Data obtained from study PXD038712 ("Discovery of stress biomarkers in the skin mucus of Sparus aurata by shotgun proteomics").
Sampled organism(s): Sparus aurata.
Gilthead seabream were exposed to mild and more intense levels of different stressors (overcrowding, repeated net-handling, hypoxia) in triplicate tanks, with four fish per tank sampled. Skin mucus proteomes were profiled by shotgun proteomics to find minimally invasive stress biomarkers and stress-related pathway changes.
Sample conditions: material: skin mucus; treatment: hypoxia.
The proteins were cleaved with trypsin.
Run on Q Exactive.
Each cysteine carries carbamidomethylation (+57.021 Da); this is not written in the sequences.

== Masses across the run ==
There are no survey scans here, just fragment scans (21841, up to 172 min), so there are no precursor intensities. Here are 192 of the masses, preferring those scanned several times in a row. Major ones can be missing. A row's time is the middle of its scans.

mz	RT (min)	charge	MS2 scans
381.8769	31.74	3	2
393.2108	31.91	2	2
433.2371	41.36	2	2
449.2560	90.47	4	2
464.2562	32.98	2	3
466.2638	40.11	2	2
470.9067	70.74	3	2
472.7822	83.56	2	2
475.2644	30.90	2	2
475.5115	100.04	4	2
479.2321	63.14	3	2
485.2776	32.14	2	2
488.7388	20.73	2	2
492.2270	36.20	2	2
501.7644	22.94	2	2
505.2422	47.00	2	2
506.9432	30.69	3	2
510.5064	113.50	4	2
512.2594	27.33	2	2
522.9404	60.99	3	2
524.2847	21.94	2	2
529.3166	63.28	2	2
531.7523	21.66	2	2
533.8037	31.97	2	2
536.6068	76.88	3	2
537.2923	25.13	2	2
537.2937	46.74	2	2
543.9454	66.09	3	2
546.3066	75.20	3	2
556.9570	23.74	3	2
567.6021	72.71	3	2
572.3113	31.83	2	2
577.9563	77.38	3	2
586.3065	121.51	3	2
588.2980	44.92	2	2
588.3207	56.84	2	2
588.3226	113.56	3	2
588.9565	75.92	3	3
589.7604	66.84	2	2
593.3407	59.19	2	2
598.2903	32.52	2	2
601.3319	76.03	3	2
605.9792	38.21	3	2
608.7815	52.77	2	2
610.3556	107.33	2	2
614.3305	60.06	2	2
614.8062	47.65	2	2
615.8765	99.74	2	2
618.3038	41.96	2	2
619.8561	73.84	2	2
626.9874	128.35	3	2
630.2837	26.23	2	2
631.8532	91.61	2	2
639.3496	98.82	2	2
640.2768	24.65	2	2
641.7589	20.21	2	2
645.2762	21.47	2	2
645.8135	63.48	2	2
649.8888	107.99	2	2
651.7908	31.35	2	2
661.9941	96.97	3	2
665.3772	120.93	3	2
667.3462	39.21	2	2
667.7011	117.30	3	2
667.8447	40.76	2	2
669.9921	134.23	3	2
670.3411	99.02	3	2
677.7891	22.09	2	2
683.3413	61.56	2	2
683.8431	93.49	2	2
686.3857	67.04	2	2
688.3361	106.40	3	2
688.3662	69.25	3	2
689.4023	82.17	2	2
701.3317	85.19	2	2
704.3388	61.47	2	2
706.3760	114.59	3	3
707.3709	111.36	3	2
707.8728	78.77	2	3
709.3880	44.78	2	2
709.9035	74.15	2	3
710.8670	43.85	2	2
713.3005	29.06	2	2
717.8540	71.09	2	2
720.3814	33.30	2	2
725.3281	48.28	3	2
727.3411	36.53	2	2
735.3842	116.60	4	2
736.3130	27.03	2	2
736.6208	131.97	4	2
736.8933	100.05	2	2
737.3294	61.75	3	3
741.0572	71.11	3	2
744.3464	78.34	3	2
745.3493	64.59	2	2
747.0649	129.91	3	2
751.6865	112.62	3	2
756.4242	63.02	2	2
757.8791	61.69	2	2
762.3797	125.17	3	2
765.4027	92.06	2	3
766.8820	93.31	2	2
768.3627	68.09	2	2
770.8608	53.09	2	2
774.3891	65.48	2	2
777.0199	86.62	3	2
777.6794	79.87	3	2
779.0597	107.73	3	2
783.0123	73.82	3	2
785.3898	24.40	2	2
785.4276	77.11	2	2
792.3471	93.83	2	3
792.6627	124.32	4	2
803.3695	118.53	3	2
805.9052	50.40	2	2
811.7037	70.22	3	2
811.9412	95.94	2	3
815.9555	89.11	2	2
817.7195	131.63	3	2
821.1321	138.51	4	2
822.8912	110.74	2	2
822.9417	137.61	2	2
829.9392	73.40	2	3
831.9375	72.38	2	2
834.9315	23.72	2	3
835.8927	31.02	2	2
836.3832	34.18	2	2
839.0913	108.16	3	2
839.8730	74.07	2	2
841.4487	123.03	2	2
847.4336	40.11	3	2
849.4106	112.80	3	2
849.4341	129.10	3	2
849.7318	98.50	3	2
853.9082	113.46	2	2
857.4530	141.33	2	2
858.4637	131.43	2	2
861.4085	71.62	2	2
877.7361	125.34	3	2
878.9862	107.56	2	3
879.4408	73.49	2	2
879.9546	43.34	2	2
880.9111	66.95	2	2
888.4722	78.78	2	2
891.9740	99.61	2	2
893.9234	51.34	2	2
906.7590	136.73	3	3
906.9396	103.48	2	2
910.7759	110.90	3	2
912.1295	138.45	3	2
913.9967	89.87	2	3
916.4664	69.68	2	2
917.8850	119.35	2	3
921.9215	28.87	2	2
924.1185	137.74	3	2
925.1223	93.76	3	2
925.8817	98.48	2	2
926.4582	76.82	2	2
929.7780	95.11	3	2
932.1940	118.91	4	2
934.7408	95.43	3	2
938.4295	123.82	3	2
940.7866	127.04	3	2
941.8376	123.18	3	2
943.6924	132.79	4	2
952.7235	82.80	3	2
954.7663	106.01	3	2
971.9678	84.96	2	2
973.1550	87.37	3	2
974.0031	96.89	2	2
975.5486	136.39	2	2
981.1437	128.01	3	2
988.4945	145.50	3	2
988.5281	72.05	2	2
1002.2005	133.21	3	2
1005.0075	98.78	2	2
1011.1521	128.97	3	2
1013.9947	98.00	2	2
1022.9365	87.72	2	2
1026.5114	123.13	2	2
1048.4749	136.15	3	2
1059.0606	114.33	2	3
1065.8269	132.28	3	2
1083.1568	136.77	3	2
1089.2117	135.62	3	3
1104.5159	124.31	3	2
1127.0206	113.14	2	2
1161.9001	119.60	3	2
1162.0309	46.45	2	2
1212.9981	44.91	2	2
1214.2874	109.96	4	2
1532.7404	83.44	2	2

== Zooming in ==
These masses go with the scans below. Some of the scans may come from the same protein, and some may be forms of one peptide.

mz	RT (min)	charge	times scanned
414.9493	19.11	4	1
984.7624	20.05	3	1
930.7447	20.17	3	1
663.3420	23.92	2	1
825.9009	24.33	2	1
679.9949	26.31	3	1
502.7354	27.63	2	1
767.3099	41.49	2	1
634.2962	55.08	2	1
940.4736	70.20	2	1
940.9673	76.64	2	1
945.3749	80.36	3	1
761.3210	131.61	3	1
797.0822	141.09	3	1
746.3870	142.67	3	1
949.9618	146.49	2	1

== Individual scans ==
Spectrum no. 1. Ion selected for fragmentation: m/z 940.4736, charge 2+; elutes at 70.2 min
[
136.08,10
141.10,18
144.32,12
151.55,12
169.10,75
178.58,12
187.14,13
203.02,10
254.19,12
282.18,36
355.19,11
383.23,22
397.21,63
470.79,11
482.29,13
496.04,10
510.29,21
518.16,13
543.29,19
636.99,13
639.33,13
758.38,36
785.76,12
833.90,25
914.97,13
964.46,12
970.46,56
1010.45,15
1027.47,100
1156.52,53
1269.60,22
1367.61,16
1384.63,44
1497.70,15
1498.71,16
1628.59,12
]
Putative peptide: LTPAIDIEGPDTNNQGPK
Confidence in the match: very likely, 90%
Protein: AHNAK nucleoprotein (AHNAK, A0A671VWS5)
Annotation: 141.10 = internal PA-CO, 169.10 = internal PA, 187.14 = a2, 282.18 = internal PAI, 383.23 = b4, 397.21 = internal PAID, 510.29 = internal PAIDI, 543.29 = y5, 639.33 = internal PAIDIE, 758.38 = y7, 970.46 = y9, 1010.45 = y10-NH3, 1027.47 = y10, 1156.52 = y11, 1269.60 = y12, 1367.61 = y13-NH3, 1384.63 = y13, 1497.70 = y14, 1498.71 = y14+i

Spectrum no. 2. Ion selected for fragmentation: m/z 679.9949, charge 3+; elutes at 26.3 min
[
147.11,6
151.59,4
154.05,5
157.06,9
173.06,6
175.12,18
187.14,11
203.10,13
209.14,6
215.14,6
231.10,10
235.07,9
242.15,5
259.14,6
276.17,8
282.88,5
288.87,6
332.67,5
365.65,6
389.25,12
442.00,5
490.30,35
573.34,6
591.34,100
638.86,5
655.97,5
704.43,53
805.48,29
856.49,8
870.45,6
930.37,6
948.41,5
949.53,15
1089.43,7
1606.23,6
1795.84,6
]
Putative peptide: TERHSSTSSDGSTITTITR picked at isotope +1
Confidence in the match: very likely, 90%
Protein: AHNAK nucleoprotein (AHNAK, A0A671VWS5)
Annotation: 173.06 = internal DG, 175.12 = y1, 187.14 = internal TI-CO, 203.10 = a2, 215.14 = internal TI, 231.10 = b2, 259.14 = y2-NH3, 276.17 = y2, 389.25 = y3, 490.30 = y4, 573.34 = y5-H2O, 591.34 = y5, 704.43 = y6, 805.48 = y7, 949.53 = y9

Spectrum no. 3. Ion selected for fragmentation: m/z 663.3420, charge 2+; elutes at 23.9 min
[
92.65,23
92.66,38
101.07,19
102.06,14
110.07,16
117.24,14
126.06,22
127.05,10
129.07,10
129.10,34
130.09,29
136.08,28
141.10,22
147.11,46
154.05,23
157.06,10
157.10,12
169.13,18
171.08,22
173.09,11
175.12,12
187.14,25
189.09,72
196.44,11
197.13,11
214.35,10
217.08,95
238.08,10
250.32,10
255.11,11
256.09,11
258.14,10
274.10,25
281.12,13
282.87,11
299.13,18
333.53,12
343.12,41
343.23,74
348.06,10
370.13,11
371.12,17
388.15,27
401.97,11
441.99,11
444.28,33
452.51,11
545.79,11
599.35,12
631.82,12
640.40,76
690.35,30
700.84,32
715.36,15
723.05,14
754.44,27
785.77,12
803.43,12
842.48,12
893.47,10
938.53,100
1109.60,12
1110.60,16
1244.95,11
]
Putative peptide: SEGNPSNPVTPVK
Confidence in the match: likely, 75%
Annotation: 102.06 = imm E, 129.10 = y1-H2O, 130.09 = y1-NH3, 147.11 = y1, 169.13 = internal PV-CO, 189.09 = a2, 197.13 = internal PV, 217.08 = b2, 256.09 = b3-H2O, 274.10 = b3, 281.12 = internal NPS-H2O, 299.13 = internal NPS, 343.23 = y3, 370.13 = b4-H2O, 371.12 = b4-NH3, 388.15 = b4, 444.28 = y4, 640.40 = y6, 754.44 = y7, 938.53 = y9, 1109.60 = y11, 1110.60 = y11+i

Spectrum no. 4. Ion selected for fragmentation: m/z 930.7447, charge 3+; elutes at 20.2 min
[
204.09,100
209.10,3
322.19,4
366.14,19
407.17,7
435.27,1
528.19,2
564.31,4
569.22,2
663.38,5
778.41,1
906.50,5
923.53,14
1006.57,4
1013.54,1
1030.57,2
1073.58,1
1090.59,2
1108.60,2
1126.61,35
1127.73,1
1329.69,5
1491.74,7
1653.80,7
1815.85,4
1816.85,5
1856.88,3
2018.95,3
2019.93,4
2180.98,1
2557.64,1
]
Putative peptide: AHIIEVN(HexNAc6Hex4)K
Confidence in the match: very likely, 90%
Protein: Uncharacterized protein (A0A671UBK6)
Annotation: 204.09 = oxonium HexNAc, 209.10 = b2, 322.19 = b3, 366.14 = oxonium HexHexNAc, 435.27 = b4, 528.19 = oxonium Hex2HexNAc, 564.31 = b5, 663.38 = b6, 923.53 = Y0, 1126.61 = Y1, 1329.69 = Y2, 1491.74 = Y3, 1653.80 = Y4, 1815.85 = Y5, 1816.85 = Y5+i

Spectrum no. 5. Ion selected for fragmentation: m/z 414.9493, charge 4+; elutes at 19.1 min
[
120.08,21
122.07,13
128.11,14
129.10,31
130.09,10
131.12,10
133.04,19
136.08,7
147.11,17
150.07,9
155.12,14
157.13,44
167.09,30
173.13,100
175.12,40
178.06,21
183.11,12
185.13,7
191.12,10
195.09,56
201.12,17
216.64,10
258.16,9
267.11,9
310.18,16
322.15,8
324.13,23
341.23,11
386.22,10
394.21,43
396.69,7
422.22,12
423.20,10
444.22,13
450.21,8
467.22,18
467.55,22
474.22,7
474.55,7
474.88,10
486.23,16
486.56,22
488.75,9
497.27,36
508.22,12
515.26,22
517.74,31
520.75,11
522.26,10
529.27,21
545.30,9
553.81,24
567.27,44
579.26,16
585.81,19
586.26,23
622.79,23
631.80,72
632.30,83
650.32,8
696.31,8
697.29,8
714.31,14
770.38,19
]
Putative peptide: TVGHEVSCPEETRR
Confidence in the match: near certain, 99%
Protein: Phosphomannomutase (PMM2, A0A671UVY5)
Annotation: 133.04 = imm C(cam), 173.13 = a2, 175.12 = y1, 183.11 = b2-H2O, 201.12 = b2, 216.64 = y3^2, 324.13 = internal GHE, 394.21 = y6^2, 423.20 = internal VGHE, 467.22 = y11^3, 467.55 = y11^3+i, 474.22 = y7^2, 486.23 = y12^3, 486.56 = y12^3+i, 517.74 = y8^2, 567.27 = y9^2, 622.79 = y10-H2O^2, 631.80 = y10^2, 632.30 = y10^2+i, 770.38 = y6-NH3

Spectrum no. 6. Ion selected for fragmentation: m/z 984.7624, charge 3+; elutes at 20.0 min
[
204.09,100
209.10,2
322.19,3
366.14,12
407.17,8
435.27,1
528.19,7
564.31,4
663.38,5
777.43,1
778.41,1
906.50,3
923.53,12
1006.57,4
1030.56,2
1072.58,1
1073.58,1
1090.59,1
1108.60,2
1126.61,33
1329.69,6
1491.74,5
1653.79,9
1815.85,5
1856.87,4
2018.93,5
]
Putative peptide: AHIIEVN(HexNAc6Hex5)K
Confidence in the match: very likely, 90%
Protein: Uncharacterized protein (A0A671UBK6)
Annotation: 204.09 = oxonium HexNAc, 209.10 = b2, 322.19 = b3, 366.14 = oxonium HexHexNAc, 435.27 = b4, 528.19 = oxonium Hex2HexNAc, 564.31 = b5, 663.38 = b6, 777.43 = b7, 923.53 = Y0, 1126.61 = Y1, 1329.69 = Y2, 1491.74 = Y3, 1653.79 = Y4, 1815.85 = Y5

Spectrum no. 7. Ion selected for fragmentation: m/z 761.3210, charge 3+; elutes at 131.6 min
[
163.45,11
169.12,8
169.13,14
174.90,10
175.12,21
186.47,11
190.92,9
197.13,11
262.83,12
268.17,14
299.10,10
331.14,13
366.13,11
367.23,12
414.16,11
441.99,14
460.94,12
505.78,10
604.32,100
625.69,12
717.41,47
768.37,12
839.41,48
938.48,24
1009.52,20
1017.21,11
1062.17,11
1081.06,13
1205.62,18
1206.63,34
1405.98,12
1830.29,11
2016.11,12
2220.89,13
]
Putative peptide: YSDENGNMDFDNYIGCLVR
Confidence in the match: toss-up, 60%
Protein: Calpain small 1a (capns1a, U5YQT2), if the peptide is right
Annotation: 175.12 = y1, 331.14 = internal IGC, 366.13 = b3, 604.32 = y5, 717.41 = y6
Likely also present: SNDPVAVAFSDMLR (2+), giving 414.16 = b4, 768.37 = y6, 839.41 = y7, 938.48 = y8, 1009.52 = y9

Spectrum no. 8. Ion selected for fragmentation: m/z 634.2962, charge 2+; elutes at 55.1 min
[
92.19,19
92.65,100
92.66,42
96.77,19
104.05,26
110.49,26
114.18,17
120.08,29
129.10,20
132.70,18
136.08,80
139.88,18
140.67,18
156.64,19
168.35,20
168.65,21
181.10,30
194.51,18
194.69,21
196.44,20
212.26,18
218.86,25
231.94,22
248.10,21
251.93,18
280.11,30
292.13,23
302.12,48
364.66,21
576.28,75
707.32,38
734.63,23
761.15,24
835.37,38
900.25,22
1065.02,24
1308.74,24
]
Putative peptide: MSTIQMPSGGMK
Confidence in the match: very likely, 90%
Protein: AHNAK nucleoprotein (AHNAK, A0A671VWS5)
Annotation: 104.05 = imm M, 129.10 = y1-H2O, 292.13 = a3, 302.12 = b3-H2O, 576.28 = y6, 707.32 = y7, 835.37 = y8

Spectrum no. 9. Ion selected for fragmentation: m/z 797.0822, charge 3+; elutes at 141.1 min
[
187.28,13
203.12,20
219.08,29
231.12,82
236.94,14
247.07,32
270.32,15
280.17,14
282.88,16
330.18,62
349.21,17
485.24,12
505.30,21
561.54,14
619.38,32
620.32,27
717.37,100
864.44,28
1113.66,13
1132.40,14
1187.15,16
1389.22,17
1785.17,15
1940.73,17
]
Putative peptide: VMVIPSLSEAEAANLFPN(deam)GVTTK
Confidence in the match: very likely, 90%
Protein: Peroxiredoxin-6 (prdx6, A0A671V7L5)
Annotation: 203.12 = a2, 231.12 = b2, 330.18 = b3, 349.21 = y3, 505.30 = y5, 620.32 = y6, 717.37 = y7, 864.44 = y8

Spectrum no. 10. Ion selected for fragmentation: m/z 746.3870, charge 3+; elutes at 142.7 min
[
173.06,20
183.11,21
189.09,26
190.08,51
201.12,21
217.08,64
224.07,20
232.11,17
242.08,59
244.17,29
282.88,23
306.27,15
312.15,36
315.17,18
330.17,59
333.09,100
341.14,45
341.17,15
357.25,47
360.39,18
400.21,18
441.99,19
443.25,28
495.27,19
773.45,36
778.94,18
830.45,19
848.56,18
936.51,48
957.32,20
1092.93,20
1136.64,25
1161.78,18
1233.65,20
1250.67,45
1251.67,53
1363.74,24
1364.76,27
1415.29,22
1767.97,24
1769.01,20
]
Putative peptide: DGCVLSELINSLYSSNKPIK
Confidence in the match: very likely, 90%
Protein: Transgelin (TAGLN, A0A671X4V3)
Annotation: 173.06 = b2, 312.15 = internal LSE-H2O, 315.17 = internal INS, 330.17 = internal LSE, 333.09 = b3, 357.25 = y3, 443.25 = internal LSEL, 773.45 = y7, 936.51 = y8, 1136.64 = y10, 1233.65 = y11-NH3, 1250.67 = y11, 1251.67 = y11+i, 1363.74 = y12, 1364.76 = y12+i

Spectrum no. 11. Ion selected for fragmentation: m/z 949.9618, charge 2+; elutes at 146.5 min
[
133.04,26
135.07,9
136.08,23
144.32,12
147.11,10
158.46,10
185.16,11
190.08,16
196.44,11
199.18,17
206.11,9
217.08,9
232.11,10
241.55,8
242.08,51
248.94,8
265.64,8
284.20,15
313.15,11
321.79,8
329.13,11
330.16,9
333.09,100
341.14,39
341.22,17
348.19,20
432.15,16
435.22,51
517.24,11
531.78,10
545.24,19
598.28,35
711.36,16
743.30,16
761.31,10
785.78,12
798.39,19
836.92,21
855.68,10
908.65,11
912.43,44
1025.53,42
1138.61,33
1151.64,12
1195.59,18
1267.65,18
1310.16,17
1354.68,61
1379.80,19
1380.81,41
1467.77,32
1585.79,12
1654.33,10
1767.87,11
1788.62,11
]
Against scan 10, the neutral mass is about 338.23 Da lighter. The peaks in common include scan 10's b3. Moved by the same mass: that scan's y7 to 435.22 (y4 here), y8 to 598.28 (y5 here), y10 to 798.39 (y7 here), y11 to 912.43 (y8 here), y12 to 1025.53 (y9 here).
Putative peptide: DGCVLSELINSLYSSNK
Confidence in the match: near certain, 99%
Protein: Transgelin (TAGLN, A0A671X4V3)
Annotation: 133.04 = imm C(cam), 136.08 = imm Y, 147.11 = y1, 217.08 = internal SE, 330.16 = internal LSE, 333.09 = b3, 341.22 = internal LIN, 348.19 = y3, 432.15 = b4, 435.22 = y4, 517.24 = a5, 545.24 = b5, 598.28 = y5, 711.36 = y6, 743.30 = b7-H2O, 761.31 = b7, 798.39 = y7, 912.43 = y8, 1025.53 = y9, 1138.61 = y10, 1267.65 = y11, 1354.68 = y12, 1467.77 = y13

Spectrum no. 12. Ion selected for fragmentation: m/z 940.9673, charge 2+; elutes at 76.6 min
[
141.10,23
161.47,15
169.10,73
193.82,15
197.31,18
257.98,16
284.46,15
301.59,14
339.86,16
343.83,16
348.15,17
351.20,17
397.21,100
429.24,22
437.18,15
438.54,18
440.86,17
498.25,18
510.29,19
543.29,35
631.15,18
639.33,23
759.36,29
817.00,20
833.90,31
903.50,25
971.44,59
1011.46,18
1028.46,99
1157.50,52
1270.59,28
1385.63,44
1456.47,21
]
Compared with scan 1, this peptide measures about 0.99 Da heavier. Shared peaks include that scan's y5. Shifted by that mass: scan 1's y7 to 759.36, y9 to 971.44, y10 to 1028.46, y11 to 1157.50, y12 to 1270.59.
Putative peptide: LTPAIDIEGPDTN(deam)NQGPK
Confidence in the match: very likely, 85%
Other candidates: LTPAIDIEGPDTNN(deam)QGPK (long shot, 15%)
Protein: AHNAK nucleoprotein (AHNAK, A0A671VWS5)
Annotation (top candidate): 141.10 = internal PA-CO, 169.10 = internal PA, 397.21 = internal PAID, 429.24 = y4, 510.29 = internal PAIDI, 543.29 = y5, 639.33 = internal PAIDIE, 759.36 = y7, 833.90 = y16^2, 971.44 = y9, 1028.46 = y10, 1157.50 = y11, 1270.59 = y12, 1385.63 = y13

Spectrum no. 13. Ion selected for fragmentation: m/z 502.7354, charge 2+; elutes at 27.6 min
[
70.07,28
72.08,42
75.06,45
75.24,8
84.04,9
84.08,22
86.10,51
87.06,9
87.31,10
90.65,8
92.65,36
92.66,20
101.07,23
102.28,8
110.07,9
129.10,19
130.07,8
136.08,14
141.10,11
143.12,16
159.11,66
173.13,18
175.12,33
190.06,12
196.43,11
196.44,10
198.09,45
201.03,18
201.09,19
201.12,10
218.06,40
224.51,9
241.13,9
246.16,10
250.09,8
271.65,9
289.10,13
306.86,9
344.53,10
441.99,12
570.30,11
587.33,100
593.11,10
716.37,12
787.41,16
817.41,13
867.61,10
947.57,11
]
Putative peptide: GCAEPMIAR
Confidence in the match: near certain, 99%
Protein: Inosine-uridine preferring nucleoside hydrolase-like (LOC115576895, A0A671UFI0)
Annotation: 70.07 = imm P, 84.04 = imm E-H2O, 86.10 = imm L/I, 175.12 = y1, 190.06 = a2, 218.06 = b2, 246.16 = y2, 289.10 = b3, 570.30 = y5-NH3, 587.33 = y5, 716.37 = y6, 787.41 = y7

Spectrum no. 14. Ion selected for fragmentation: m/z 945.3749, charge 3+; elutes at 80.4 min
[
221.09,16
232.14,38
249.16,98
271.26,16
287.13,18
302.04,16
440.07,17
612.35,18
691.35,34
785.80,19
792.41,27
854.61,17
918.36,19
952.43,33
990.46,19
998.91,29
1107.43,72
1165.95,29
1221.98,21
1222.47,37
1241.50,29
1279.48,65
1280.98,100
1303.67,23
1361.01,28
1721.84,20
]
Putative peptide: IYDNDGCCFRYECECTCSLVGR
Confidence in the match: very likely, 90%
Protein: Uncharacterized protein (A0A671UBK6)
Annotation: 232.14 = y2, 249.16 = a2, 691.35 = y6, 792.41 = y7, 952.43 = y8, 998.91 = y15^2, 1107.43 = y17^2, 1241.50 = y10, 1279.48 = y20^2, 1361.01 = y21^2

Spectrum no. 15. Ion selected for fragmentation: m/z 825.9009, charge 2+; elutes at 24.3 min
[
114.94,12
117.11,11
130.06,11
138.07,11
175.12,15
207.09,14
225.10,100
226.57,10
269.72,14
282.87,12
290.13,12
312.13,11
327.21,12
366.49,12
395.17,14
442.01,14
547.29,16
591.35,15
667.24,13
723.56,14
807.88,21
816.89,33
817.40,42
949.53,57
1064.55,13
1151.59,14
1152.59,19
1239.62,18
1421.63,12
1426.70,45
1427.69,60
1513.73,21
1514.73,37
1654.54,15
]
Putative peptide: HSSTSSDGSTITTITR
Confidence in the match: near certain, 99%
Protein: AHNAK nucleoprotein (AHNAK, A0A671VWS5)
Annotation: 175.12 = y1, 207.09 = b2-H2O, 225.10 = b2, 312.13 = b3, 395.17 = b4-H2O, 591.35 = y5, 816.89 = precursor-H2O^2, 817.40 = precursor-H2O^2+i, 949.53 = y9, 1064.55 = y10, 1151.59 = y11, 1152.59 = y11+i, 1426.70 = y14, 1427.69 = y14+i, 1513.73 = y15, 1514.73 = y15+i

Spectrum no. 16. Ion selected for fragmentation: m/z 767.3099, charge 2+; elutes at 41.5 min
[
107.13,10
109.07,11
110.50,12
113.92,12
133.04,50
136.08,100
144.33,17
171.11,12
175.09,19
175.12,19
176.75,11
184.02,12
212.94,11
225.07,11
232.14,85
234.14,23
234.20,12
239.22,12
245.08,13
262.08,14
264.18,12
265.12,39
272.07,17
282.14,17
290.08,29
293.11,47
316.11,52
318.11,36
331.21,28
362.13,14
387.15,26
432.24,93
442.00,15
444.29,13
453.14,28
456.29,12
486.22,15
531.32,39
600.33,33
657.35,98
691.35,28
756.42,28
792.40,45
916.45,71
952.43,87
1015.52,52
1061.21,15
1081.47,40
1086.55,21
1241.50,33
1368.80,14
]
Relative to scan 14, this peptide measures about 1300.50 Da lighter. The peaks in common include scan 14's y2, y6, y7, y8 and y10.
Putative peptide: YECECTCSLVGR
Confidence in the match: near certain, 99%
Protein: Uncharacterized protein (A0A671UBK6)
Annotation: 133.04 = imm C(cam), 136.08 = imm Y, 175.12 = y1, 232.14 = y2, 262.08 = internal CT, 265.12 = a2, 272.07 = internal EC-H2O, 290.08 = internal EC, 293.11 = b2, 331.21 = y3, 444.29 = y4, 453.14 = b3, 531.32 = y5, 691.35 = y6, 792.40 = y7, 952.43 = y8, 1081.47 = y9, 1241.50 = y10
Likely also present: MADEAVCVGPAPTSK (2+), giving 234.14 = y2, 318.11 = b3, 432.24 = y4, 600.33 = y6, 657.35 = y7, 756.42 = y8, 916.45 = y9, 1015.52 = y10, 1086.55 = y11

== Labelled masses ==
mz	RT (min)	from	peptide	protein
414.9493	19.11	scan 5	TVGHEVSCPEETRR	PMM2
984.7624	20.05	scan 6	AHIIEVN(HexNAc6Hex5)K	Uncharacterized protein (A0A671UBK6)
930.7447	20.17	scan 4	AHIIEVN(HexNAc6Hex4)K	Uncharacterized protein (A0A671UBK6)
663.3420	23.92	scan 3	SEGNPSNPVTPVK (uncertain)	-
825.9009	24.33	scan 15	HSSTSSDGSTITTITR	AHNAK
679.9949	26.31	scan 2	TERHSSTSSDGSTITTITR picked at isotope +1	AHNAK
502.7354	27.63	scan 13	GCAEPMIAR	Inosine-uridine preferring nucleoside hydrolase-like (A0A671UFI0)
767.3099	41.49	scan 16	YECECTCSLVGR	Uncharacterized protein (A0A671UBK6)
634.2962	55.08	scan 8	MSTIQMPSGGMK	AHNAK
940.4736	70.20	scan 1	LTPAIDIEGPDTNNQGPK	AHNAK
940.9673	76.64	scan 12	LTPAIDIEGPDTN(deam)NQGPK (site uncertain)	AHNAK
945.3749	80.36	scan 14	IYDNDGCCFRYECECTCSLVGR	Uncharacterized protein (A0A671UBK6)
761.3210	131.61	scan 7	YSDENGNMDFDNYIGCLVR (uncertain)	capns1a, if the peptide is right
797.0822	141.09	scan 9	VMVIPSLSEAEAANLFPN(deam)GVTTK	prdx6
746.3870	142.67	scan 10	DGCVLSELINSLYSSNKPIK	TAGLN
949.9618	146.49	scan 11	DGCVLSELINSLYSSNK	TAGLN

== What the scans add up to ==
- Scans 1, 2, 8, 12 and 15: 4 peptides of AHNAK nucleoprotein (AHNAK, A0A671VWS5). These scans cover residues 92-110, 406-417 and 680-697 of its 6582 residues.
- Scans 4, 6, 14 and 16: 3 peptides of Uncharacterized protein (A0A671UBK6). These scans cover residues 124-145 and 875-882 of its 1041 residues.
- Scans 10 and 11: 2 peptides of Transgelin (TAGLN, A0A671X4V3). These scans cover residues 68-87 of its 212 residues.